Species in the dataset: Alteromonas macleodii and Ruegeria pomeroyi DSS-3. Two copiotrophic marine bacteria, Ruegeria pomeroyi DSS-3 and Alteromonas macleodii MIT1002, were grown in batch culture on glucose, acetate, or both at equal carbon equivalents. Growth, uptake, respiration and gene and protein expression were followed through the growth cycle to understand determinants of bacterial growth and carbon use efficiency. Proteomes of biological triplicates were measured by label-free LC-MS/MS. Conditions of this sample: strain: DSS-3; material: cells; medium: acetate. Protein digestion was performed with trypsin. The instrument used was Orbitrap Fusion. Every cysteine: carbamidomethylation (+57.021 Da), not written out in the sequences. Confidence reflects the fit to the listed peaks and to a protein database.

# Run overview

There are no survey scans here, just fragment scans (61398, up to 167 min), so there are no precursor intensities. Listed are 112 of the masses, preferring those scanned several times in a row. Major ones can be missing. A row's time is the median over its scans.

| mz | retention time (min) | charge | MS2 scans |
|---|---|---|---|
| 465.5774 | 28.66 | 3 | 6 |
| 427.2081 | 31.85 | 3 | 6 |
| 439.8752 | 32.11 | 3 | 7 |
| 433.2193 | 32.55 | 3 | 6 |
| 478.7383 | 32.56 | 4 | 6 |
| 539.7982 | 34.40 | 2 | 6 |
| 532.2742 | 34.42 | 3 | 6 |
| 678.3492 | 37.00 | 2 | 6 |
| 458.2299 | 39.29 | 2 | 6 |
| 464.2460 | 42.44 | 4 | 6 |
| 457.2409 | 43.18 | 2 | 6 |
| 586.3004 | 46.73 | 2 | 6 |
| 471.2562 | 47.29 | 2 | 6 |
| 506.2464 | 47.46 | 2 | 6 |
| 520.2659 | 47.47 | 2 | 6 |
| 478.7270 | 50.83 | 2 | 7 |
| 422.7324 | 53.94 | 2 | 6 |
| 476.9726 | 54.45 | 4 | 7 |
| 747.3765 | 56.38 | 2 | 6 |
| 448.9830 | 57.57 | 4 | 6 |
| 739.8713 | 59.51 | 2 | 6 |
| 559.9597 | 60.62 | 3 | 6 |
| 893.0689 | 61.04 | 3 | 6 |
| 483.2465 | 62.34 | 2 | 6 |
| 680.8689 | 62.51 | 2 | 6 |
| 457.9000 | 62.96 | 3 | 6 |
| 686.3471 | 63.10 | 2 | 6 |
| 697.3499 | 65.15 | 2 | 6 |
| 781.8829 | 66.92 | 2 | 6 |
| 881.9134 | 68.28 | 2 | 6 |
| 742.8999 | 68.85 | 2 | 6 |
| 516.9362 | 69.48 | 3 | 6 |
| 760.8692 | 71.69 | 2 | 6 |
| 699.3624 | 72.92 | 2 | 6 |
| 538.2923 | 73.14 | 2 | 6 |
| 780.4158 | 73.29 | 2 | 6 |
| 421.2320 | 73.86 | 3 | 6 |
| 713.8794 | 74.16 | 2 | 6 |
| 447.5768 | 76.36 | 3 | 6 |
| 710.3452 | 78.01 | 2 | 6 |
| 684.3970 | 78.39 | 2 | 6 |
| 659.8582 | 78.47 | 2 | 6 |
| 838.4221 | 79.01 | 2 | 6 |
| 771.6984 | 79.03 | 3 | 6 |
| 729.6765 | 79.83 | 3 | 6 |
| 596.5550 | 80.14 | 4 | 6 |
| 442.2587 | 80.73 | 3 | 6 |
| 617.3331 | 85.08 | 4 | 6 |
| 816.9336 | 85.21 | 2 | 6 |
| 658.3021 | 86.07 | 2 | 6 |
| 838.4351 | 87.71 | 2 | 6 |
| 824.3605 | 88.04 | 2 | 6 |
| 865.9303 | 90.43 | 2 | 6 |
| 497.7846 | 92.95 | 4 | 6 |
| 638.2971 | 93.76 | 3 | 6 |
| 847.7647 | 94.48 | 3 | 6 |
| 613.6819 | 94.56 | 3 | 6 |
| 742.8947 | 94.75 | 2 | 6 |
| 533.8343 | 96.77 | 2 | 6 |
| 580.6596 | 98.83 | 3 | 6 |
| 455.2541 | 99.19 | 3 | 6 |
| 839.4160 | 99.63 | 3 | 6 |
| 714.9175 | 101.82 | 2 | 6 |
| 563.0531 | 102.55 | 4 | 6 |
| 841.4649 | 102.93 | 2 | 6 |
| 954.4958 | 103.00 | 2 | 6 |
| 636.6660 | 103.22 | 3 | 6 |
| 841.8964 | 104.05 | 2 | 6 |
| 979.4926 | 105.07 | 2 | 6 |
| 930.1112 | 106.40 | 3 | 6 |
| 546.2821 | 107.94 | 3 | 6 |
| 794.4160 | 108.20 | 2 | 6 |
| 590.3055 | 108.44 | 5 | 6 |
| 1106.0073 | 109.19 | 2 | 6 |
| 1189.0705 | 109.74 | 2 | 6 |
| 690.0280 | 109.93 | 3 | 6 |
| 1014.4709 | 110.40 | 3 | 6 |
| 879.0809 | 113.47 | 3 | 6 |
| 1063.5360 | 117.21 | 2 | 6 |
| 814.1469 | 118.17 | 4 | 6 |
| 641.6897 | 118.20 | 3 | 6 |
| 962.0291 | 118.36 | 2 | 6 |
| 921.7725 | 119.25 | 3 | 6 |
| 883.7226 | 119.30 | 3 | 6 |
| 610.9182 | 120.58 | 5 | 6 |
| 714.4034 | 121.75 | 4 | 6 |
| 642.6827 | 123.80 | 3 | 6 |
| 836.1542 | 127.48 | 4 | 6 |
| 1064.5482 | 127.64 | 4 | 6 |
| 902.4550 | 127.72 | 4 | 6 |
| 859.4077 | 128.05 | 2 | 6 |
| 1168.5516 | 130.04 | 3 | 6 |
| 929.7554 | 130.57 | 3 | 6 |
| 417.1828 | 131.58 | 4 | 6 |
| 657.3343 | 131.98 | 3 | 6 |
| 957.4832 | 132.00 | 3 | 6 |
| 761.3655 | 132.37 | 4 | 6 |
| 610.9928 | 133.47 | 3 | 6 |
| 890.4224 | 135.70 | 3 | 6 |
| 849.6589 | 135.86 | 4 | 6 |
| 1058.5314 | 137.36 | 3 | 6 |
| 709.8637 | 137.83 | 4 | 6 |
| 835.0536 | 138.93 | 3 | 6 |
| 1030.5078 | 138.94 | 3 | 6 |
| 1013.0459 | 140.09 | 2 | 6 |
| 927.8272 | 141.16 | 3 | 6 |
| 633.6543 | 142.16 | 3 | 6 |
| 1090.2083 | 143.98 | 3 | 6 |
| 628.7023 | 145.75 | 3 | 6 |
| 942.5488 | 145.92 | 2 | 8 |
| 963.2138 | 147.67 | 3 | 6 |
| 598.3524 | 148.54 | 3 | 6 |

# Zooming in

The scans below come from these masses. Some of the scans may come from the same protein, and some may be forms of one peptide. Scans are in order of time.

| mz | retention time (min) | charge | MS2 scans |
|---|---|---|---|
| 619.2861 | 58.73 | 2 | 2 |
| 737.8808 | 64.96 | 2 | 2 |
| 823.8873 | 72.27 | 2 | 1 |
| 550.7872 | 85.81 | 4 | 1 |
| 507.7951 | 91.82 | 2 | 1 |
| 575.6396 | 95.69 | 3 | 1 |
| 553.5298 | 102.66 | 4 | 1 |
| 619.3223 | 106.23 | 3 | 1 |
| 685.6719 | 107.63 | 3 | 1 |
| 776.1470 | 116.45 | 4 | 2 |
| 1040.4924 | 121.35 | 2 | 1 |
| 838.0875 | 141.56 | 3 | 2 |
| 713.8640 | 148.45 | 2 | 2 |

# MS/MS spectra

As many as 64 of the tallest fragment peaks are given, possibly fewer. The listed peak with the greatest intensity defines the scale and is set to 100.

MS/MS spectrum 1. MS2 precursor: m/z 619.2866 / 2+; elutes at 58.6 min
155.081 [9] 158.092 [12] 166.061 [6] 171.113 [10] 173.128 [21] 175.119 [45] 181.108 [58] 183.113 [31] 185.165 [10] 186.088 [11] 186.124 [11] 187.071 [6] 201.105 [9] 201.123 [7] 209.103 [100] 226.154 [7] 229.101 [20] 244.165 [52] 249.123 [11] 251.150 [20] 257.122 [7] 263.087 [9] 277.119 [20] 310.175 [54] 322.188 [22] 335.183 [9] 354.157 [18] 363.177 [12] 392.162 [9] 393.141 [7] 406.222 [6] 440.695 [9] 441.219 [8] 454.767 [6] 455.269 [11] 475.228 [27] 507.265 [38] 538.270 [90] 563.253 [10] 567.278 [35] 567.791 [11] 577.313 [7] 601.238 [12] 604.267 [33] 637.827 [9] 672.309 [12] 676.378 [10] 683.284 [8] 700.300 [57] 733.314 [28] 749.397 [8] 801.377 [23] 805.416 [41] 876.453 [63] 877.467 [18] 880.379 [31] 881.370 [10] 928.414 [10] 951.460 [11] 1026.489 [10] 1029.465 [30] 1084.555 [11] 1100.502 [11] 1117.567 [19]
Interpreted peaks: 310.175 [y2]; 441.219 [y3]; 538.270 [y4]; 1029.465 [y8]; 1100.502 [y9]; 209.103 [b2]; 601.238 [b5]; 700.300 [b6]; 928.414 [b8]; 354.157 [b3-H2O]; 683.284 [b6-NH3]; 181.108 [a2]; 672.309 [a6]; 392.162 [int PMY]; 393.141 [int YDN]
Proposed peptides:
1) HAYDNVPMYK, 0.99
Probable co-eluting peptide: GPAHAEVTGLMR (2+), giving 155.081 [b2]; 175.119 [y1]; 363.177 [b4]; 563.253 [b6]; 577.313 [y5]; 676.378 [y6]; 1084.555 [y10]

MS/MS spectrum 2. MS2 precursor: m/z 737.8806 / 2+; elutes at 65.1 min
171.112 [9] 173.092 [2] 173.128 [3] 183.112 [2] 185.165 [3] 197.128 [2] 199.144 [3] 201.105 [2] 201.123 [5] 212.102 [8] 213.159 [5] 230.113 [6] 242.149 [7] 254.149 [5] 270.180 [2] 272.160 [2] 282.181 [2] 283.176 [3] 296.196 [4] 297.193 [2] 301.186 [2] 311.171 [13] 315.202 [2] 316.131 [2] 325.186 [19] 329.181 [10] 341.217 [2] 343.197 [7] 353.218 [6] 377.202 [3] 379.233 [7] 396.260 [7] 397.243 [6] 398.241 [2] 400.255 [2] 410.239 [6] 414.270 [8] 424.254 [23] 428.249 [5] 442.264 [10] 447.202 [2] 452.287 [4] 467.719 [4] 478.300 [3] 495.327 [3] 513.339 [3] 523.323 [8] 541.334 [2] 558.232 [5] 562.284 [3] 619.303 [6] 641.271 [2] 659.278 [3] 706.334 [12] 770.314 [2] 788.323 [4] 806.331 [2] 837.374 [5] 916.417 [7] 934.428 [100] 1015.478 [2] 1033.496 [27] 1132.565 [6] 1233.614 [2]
Interpreted peaks: 377.202 [y3]; 562.284 [y5]; 619.303 [y6]; 706.334 [y7]; 837.374 [y8]; 934.428 [y9]; 467.719 [y9++]; 1033.496 [y10]; 1132.565 [y11]; 1233.614 [y12]; 171.112 [b2]; 242.149 [b3]; 343.197 [b4]; 442.264 [b5]; 541.334 [b6]; 916.417 [y9-H2O]; 1015.478 [y10-H2O]; 325.186 [b4-H2O]; 424.254 [b5-H2O]; 523.323 [b6-H2O]; 315.202 [a4]; 414.270 [a5]; 513.339 [a6]; 173.092 [int AT]; 173.128 [int TV-CO]; 183.112 [int TV-H2O]; 197.128 [int VP]; 199.144 [int VV]; 201.123 [int TV]; 212.102 [int QT-H2O]; 230.113 [int QT]; 254.149 [int ATV-H2O]; 272.160 [int ATV]; 296.196 [int VVP]; 316.131 [int PMS]; 329.181 [int GATV]; 397.243 [int TVVP]; 558.232 [int PMSGGQ]
Proposed peptides:
1) LGATVVPMSGGQTEK, 0.99

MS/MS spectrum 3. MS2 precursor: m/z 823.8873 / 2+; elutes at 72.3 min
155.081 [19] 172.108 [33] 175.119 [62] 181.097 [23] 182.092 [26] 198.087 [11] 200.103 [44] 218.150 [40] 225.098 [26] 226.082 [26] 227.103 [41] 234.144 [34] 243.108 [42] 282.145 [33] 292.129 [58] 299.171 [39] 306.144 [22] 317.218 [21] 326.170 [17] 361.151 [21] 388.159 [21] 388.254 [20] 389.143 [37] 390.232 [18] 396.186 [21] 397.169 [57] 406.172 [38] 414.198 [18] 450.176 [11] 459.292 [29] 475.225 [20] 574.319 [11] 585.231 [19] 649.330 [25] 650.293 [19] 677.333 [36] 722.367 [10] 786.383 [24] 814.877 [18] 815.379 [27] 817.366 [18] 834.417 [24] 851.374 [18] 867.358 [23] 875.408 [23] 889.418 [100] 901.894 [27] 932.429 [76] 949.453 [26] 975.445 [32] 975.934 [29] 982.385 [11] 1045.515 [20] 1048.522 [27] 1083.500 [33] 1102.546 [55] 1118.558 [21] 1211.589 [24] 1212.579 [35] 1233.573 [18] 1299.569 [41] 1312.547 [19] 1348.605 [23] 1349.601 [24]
Interpreted peaks: 218.150 [y2]; 317.218 [y3]; 388.254 [y4]; 459.292 [y5]; 574.319 [y6]; 875.408 [y9]; 932.429 [y10]; 1045.515 [y11]; 1233.573 [y13]; 1348.605 [y14]; 200.103 [b2]; 299.171 [b3]; 414.198 [b4]; 182.092 [b2-H2O]; 282.145 [b3-NH3]; 396.186 [b4-H2O]; 397.169 [b4-NH3]; 585.231 [b6-NH3]; 1312.547 [b14-H2O]; 172.108 [a2]; 814.877 [precursor-H2O++]; 815.379 [precursor-NH3++]; 1349.601 [y14 iso1]
Proposed peptides:
1) QAVDMGLGGEDDAAVAK, 0.99
Probable co-eluting peptide: AAYQYVYHMQGVSK (2+), giving 234.144 [y2]; 306.144 [b3]; 390.232 [y4]; 649.330 [y6]; 949.453 [y8]; 1048.522 [y9]; 1211.589 [y10]

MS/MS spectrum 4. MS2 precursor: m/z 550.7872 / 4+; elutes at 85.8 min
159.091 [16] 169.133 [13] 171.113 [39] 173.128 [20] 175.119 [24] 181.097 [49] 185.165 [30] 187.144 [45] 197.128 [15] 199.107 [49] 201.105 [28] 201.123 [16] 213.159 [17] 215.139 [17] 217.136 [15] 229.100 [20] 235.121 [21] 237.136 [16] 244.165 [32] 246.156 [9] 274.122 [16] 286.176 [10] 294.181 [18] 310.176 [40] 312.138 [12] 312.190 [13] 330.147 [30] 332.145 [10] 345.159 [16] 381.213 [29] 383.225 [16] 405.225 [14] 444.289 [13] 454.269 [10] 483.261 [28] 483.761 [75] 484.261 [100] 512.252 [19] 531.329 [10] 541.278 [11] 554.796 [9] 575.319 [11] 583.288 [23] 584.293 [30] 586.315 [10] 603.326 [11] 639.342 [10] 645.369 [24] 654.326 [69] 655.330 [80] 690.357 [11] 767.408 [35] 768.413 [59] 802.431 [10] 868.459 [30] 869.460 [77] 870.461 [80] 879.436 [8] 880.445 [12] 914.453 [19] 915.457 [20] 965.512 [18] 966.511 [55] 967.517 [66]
Interpreted peaks: 244.165 [y2]; 554.796 [y9++]; 603.326 [y10++]; 405.225 [b4]; 286.176 [b6-H2O++]; 159.091 [immonium W]
Proposed peptides:
1) APHVIAGDYAPHSQVNIWPK, 0.60
2) another sequence or form, 0.40

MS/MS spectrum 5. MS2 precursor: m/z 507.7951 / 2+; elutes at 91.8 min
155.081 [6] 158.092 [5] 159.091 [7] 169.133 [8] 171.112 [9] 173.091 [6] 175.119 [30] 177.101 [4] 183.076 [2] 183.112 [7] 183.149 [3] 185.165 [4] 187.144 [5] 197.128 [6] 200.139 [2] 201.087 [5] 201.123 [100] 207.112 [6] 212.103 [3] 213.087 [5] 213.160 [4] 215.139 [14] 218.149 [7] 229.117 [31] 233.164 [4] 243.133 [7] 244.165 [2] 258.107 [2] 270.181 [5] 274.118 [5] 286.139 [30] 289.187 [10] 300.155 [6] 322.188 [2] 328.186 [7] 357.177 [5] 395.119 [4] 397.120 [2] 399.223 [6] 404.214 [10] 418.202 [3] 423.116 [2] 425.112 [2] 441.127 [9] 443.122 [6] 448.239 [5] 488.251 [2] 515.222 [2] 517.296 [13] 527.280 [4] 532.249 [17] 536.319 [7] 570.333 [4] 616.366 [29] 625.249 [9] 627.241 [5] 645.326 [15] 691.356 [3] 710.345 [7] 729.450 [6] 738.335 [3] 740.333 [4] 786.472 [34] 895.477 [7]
Interpreted peaks: 218.149 [y2]; 289.187 [y3]; 404.214 [y4]; 517.296 [y5]; 616.366 [y6]; 729.450 [y7]; 786.472 [y8]; 229.117 [b2]; 286.139 [b3]; 399.223 [b4]; 200.139 [y2-H2O]; 201.123 [a2]; 171.112 [int LG]; 185.165 [int IV-CO]; 213.160 [int IV]; 258.107 [int DAA]; 270.181 [int GIV]; 300.155 [int LDA]; 328.186 [int VLD]
Proposed peptides:
1) DLGIVLDAAK, 0.99

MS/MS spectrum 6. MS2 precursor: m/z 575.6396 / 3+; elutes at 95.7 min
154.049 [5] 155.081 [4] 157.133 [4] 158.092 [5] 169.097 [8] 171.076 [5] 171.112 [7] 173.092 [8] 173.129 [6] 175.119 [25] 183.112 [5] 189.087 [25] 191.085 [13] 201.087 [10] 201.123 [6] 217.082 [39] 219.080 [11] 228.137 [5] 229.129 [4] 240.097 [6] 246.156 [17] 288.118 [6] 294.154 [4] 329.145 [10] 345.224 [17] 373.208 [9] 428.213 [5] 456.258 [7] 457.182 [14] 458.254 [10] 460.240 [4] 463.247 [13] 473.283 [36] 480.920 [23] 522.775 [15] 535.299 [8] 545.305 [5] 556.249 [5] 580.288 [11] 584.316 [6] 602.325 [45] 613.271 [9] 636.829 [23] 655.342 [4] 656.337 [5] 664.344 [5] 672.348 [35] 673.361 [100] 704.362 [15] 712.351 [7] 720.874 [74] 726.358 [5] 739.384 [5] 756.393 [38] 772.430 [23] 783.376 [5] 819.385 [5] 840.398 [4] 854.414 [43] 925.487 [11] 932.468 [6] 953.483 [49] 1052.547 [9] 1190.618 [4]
Interpreted peaks: 175.119 [y1]; 246.156 [y2]; 345.224 [y3]; 473.283 [y4]; 602.325 [y5]; 673.361 [y6]; 772.430 [y7]; 1190.618 [y11]; 664.344 [y12++]; 535.299 [b6]; 739.384 [b8]; 854.414 [b9]; 953.483 [b10]; 1052.547 [b11]; 158.092 [y1-NH3]; 229.129 [y2-NH3]; 456.258 [y4-NH3]; 584.316 [y5-H2O]; 656.337 [y6-NH3]; 925.487 [a10]; 171.112 [int GI]; 173.092 [int AE-CO]; 201.087 [int AE]; 294.154 [int GVH]; 329.145 [int AEQ]; 428.213 [int VAEQ]; 457.182 [int HGFD]
Proposed peptides:
1) AGIGVHGFDVVAEQVAR, 0.99

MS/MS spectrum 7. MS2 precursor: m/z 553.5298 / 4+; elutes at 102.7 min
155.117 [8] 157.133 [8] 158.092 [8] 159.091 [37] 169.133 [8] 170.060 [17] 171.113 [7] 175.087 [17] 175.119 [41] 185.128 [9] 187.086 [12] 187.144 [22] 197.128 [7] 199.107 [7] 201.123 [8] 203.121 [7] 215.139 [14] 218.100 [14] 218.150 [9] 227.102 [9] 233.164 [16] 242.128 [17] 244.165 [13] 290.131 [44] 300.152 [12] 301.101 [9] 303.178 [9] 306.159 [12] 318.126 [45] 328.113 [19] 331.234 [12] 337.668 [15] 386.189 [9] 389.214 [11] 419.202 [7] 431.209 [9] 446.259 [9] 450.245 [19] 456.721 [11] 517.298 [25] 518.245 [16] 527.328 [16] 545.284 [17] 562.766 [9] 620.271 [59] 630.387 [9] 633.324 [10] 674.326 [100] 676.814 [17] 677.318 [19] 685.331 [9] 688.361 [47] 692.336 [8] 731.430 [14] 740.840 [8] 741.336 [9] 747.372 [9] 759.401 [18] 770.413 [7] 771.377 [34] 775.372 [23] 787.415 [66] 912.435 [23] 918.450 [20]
Interpreted peaks: 218.150 [y2]; 331.234 [y3]; 446.259 [y4]; 517.298 [y5]; 630.387 [y6]; 731.430 [y7]; 419.202 [b3]; 775.372 [b7]; 912.435 [b8]; 456.721 [b8++]; 562.766 [b10++]; 620.271 [b11++]; 676.814 [b12++]; 740.840 [b13++]; 201.123 [y2-NH3]; 759.401 [y14-H2O++]; 747.372 [a7]; 328.113 [int PDD]; 677.318 [b12++ iso1]; 741.336 [b13++ iso1]
Proposed peptides:
1) RFDEAGVHPDDLQTLADLAK, 0.99
Probable co-eluting peptide: WMLPECLR (2+), giving 175.119 [y1]; 318.126 [b2]; 431.209 [b3]; 674.326 [y5]; 787.415 [y6]; 918.450 [y7]

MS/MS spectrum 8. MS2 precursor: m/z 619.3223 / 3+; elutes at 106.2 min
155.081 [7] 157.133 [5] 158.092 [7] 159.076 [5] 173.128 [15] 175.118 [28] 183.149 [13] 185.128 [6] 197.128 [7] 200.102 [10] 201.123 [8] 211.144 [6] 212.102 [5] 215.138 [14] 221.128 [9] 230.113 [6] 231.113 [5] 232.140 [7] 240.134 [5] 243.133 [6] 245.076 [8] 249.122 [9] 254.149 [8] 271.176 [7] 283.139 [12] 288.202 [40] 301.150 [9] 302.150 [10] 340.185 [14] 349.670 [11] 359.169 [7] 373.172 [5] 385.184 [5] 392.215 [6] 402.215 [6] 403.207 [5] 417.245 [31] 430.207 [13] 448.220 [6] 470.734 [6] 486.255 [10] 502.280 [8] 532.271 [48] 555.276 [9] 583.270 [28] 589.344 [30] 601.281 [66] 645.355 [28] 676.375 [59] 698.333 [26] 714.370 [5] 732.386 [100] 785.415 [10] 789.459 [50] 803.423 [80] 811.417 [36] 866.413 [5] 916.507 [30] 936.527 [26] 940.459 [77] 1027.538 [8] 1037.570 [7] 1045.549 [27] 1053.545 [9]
Interpreted peaks: 175.118 [y1]; 288.202 [y2]; 417.245 [y3]; 532.271 [y4]; 645.355 [y5]; 732.386 [y6]; 803.423 [y7]; 402.215 [y7++]; 916.507 [y8]; 1045.549 [y9]; 373.172 [b3]; 486.255 [b4]; 601.281 [b5]; 698.333 [b6]; 349.670 [b6++]; 811.417 [b7]; 940.459 [b8]; 470.734 [b8++]; 1053.545 [b9]; 158.092 [y1-NH3]; 271.176 [y2-NH3]; 714.370 [y6-H2O]; 785.415 [y7-H2O]; 1027.538 [y9-H2O]; 240.134 [b2-H2O]; 583.270 [b5-H2O]; 157.133 [int IA-CO]; 159.076 [int AS]; 173.128 [int SI-CO]; 183.149 [int PI-CO]; 185.128 [int IA]; 201.123 [int SI]; 211.144 [int PI]; 215.138 [int IE-CO]; 243.133 [int IE]; 245.076 [int ED]; 340.185 [int PIE]
Proposed peptides:
1) KEDLDPIEIASIDEIR, 0.90
Probable co-eluting peptide: AGATFISPFIGR (2+), giving 200.102 [b3]; 232.140 [y2]; 301.150 [b4]; 448.220 [b5]; 589.344 [y5]; 676.375 [y6]; 789.459 [y7]; 936.527 [y8]; 1037.570 [y9]

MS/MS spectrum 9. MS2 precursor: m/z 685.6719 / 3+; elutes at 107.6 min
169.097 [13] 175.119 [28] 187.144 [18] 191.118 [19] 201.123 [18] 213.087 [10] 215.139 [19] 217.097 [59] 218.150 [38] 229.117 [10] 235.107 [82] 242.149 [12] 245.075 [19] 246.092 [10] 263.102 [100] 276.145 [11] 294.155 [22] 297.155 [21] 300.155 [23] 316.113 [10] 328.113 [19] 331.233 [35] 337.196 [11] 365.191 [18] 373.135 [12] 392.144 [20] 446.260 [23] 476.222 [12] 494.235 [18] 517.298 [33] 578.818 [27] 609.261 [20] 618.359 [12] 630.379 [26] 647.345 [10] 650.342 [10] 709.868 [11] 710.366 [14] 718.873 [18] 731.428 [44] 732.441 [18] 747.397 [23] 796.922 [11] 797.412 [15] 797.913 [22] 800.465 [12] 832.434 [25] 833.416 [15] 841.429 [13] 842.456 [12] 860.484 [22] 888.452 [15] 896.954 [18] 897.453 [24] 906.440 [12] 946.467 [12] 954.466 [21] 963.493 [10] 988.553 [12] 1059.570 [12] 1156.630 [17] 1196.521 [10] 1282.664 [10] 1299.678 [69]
Against scan 7, this peptide measures about 156.10 Da lighter. The peaks in common include scan 7's y2, y3, y4, y5, y6 and y7. Moved by the same mass: that scan's b3 to 263.102 (b2 here).
Interpreted peaks: 218.150 [y2]; 331.233 [y3]; 446.260 [y4]; 517.298 [y5]; 630.379 [y6]; 731.428 [y7]; 1299.678 [y12]; 650.342 [y12++]; 718.873 [y13++]; 796.922 [y15++]; 832.434 [y16++]; 896.954 [y17++]; 954.466 [y18++]; 263.102 [b2]; 392.144 [b3]; 1196.521 [b11]; 201.123 [y2-NH3]; 842.456 [y8-NH3]; 709.868 [y13-H2O++]; 235.107 [a2]; 187.144 [int TL-CO]; 213.087 [int PD]; 215.139 [int TL]; 229.117 [int DL]; 242.149 [int LQ]; 245.075 [int DE]; 294.155 [int GVH]; 300.155 [int LAD]; 316.113 [int DEA]; 328.113 [int PDD]; 365.191 [int AGVH]; 373.135 [int DEAG]; 710.366 [y13-H2O++ iso1]; 897.453 [y17++ iso1]
Proposed peptides:
1) FDEAGVHPDDLQTLADLAK, 0.99

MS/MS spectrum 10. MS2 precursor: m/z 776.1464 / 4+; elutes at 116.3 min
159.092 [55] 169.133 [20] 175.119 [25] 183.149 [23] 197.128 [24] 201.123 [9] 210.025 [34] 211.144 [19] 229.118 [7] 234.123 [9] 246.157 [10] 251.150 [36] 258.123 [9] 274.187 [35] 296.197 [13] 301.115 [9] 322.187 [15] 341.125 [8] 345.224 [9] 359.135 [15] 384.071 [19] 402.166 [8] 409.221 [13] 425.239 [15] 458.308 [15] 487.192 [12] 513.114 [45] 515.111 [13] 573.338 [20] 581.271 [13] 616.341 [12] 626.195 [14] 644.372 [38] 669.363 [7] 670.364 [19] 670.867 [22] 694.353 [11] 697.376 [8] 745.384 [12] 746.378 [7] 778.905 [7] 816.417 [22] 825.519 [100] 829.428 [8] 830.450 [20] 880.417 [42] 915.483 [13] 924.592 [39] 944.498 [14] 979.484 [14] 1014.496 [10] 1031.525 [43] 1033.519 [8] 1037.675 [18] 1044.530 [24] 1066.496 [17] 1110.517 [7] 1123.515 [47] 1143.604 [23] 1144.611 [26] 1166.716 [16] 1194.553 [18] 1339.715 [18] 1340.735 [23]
Interpreted peaks: 175.119 [y1]; 246.157 [y2]; 345.224 [y3]; 458.308 [y4]; 573.338 [y5]; 644.372 [y6]; 830.450 [y7]; 944.498 [y8]; 1031.525 [y9]; 1144.611 [y10]; 251.150 [b2]; 322.187 [b3]; 409.221 [b4]; 697.376 [b15++]; 778.905 [b16++]; 829.428 [b17++]; 979.484 [b20++]; 1014.496 [y9-NH3]; 301.115 [int AND]; 487.192 [int NWAD]; 159.092 [immonium W]
Proposed peptides:
1) LHASSGTTGKPTVVGYTANDISNWADLVAR, 0.99

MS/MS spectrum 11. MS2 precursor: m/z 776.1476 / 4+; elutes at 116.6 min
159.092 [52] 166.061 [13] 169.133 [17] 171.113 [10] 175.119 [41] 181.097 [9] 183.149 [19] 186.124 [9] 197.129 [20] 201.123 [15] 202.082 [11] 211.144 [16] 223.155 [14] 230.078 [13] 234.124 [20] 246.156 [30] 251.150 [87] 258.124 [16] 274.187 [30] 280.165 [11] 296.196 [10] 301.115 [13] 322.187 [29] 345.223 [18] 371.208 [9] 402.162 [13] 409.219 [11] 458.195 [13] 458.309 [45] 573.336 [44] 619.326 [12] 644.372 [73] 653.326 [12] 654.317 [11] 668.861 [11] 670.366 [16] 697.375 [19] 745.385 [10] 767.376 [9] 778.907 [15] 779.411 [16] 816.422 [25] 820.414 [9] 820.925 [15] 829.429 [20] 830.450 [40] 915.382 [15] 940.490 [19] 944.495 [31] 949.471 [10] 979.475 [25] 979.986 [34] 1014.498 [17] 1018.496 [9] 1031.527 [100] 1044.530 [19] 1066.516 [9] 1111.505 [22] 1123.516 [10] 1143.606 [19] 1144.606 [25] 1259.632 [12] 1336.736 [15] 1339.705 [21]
Same precursor as scan 10 and at about the same time. Recurring here: scan 10's y3, y4, y5, y6, y7, y8, y9 and y10.
Interpreted peaks: 175.119 [y1]; 246.156 [y2]; 345.223 [y3]; 458.309 [y4]; 573.336 [y5]; 644.372 [y6]; 830.450 [y7]; 944.495 [y8]; 1031.527 [y9]; 1144.606 [y10]; 1259.632 [y11]; 251.150 [b2]; 322.187 [b3]; 409.219 [b4]; 654.317 [b7]; 940.490 [b10]; 619.326 [b13++]; 668.861 [b14++]; 697.375 [b15++]; 778.907 [b16++]; 829.429 [b17++]; 979.475 [b20++]; 653.326 [b20+++]; 1014.498 [y9-NH3]; 223.155 [a2]; 171.113 [int VA]; 186.124 [int GK]; 201.123 [int TV]; 202.082 [int SN]; 230.078 [int ND]; 258.124 [int WA]; 301.115 [int AND]; 402.162 [int TAND]; 159.092 [immonium W]; 779.411 [b16++ iso1]; 979.986 [b20++ iso1]
Proposed peptides:
1) LHASSGTTGKPTVVGYTANDISNWADLVAR, 0.99

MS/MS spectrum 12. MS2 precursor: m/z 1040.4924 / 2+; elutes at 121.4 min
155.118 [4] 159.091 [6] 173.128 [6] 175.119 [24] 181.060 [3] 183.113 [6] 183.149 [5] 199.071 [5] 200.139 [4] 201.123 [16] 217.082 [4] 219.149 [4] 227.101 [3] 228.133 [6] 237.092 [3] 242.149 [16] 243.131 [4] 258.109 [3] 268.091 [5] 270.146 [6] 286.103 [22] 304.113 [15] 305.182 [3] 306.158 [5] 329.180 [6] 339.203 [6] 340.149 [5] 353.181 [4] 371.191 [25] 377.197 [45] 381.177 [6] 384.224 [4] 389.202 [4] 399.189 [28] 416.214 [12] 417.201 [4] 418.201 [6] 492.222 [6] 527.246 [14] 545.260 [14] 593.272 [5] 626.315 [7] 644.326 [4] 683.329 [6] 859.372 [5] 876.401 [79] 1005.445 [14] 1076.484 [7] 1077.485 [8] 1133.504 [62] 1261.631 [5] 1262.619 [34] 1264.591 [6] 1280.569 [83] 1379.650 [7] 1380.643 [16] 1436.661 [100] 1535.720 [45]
Interpreted peaks: 175.119 [y1]; 306.158 [y2]; 377.197 [y3]; 492.222 [y4]; 593.272 [y5]; 876.401 [y7]; 1005.445 [y8]; 1076.484 [y9]; 1133.504 [y10]; 1280.569 [y11]; 1379.650 [y12]; 1436.661 [y13]; 1535.720 [y14]; 217.082 [b2]; 304.113 [b3]; 417.201 [b4]; 545.260 [b5]; 644.326 [b6]; 859.372 [y7-NH3]; 199.071 [b2-H2O]; 286.103 [b3-H2O]; 399.189 [b4-H2O]; 527.246 [b5-H2O]; 626.315 [b6-H2O]; 683.329 [b7-H2O]; 389.202 [a4]; 173.128 [int SL-CO]; 183.113 [int SL-H2O]; 200.139 [int QV-CO]; 201.123 [int SL]; 227.101 [int EP]; 228.133 [int QV]; 242.149 [int LQ]; 258.109 [int GAE]; 329.180 [int SLQ]; 384.224 [int QVGV]; 416.214 [int SSLQ]; 159.091 [immonium W]; 1077.485 [y9 iso1]
Proposed peptides:
1) ESSLQVGVFGAEPWTDAMR, 0.99

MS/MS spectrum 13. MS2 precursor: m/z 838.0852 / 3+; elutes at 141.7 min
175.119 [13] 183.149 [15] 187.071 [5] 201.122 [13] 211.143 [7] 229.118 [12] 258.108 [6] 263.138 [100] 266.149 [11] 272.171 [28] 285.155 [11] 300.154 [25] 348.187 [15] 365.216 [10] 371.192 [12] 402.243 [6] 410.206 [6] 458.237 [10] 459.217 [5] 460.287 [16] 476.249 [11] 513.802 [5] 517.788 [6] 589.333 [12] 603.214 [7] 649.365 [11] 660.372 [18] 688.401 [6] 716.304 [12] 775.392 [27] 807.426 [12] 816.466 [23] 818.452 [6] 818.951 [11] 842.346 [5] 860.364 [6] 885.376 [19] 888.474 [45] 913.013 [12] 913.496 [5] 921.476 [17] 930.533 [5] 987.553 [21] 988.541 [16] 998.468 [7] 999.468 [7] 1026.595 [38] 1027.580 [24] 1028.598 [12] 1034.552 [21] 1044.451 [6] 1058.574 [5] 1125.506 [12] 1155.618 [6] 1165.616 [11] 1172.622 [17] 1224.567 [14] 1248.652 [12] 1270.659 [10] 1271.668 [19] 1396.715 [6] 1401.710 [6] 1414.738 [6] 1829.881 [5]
Interpreted peaks: 348.187 [y4]; 476.249 [y5]; 589.333 [y6]; 660.372 [y7]; 775.392 [y8]; 888.474 [y9]; 987.553 [y10]; 1058.574 [y11]; 1172.622 [y12]; 603.214 [b7]; 716.304 [b8]; 860.364 [b10]; 458.237 [y5-H2O]; 459.217 [y5-NH3]; 1155.618 [y12-NH3]; 842.346 [b10-H2O]; 258.108 [int GEA]; 285.155 [int VNA]; 300.154 [int IDA]
Proposed peptides:
1) GCGEAGAIGSPPSVVNAVIDALQSGGK with an M+1 precursor, 0.90

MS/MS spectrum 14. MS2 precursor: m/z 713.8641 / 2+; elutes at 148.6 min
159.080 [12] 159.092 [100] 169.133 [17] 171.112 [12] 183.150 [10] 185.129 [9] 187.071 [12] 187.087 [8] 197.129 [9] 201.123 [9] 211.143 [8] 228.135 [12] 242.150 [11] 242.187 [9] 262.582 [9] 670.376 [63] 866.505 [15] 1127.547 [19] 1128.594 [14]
Interpreted peaks: none
Proposed peptides: unknown

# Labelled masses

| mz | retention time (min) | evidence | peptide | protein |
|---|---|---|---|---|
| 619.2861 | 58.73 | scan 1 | HAYDNVPMYK | paaF |
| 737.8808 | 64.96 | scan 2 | LGATVVPMSGGQTEK | paaF |
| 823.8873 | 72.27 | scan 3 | QAVDMGLGGEDDAAVAK | garR |
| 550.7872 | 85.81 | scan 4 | APHVIAGDYAPHSQVNIWPK (uncertain) | garR, if the peptide is right |
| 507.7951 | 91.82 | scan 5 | DLGIVLDAAK | garR |
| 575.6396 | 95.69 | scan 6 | AGIGVHGFDVVAEQVAR | garR |
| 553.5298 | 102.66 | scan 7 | RFDEAGVHPDDLQTLADLAK | paaF |
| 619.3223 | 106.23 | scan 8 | KEDLDPIEIASIDEIR | paaF |
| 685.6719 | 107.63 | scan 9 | FDEAGVHPDDLQTLADLAK | paaF |
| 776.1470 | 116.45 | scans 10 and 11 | LHASSGTTGKPTVVGYTANDISNWADLVAR | paaF |
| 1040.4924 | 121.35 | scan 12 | ESSLQVGVFGAEPWTDAMR | paaF |
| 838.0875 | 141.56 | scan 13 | GCGEAGAIGSPPSVVNAVIDALQSGGK with an M+1 precursor | - |
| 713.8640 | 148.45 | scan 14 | not assigned | - |

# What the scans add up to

- Scans 1, 2, 7, 8, 9, 10, 11 and 12: 7 peptides of Phenylacetate-coenzyme A ligase (paaF, Q5LVG0). These scans cover residues 8-23, 36-45, 47-66, 94-123, 158-172 and 208-226 of its 436 residues.
- Scans 3, 5 and 6: 3 peptides of L-threonate dehydrogenase (garR, Q5LQD2). These scans cover residues 24-40, 241-250 and 268-284 of its 299 residues. Scan 4 may belong here too.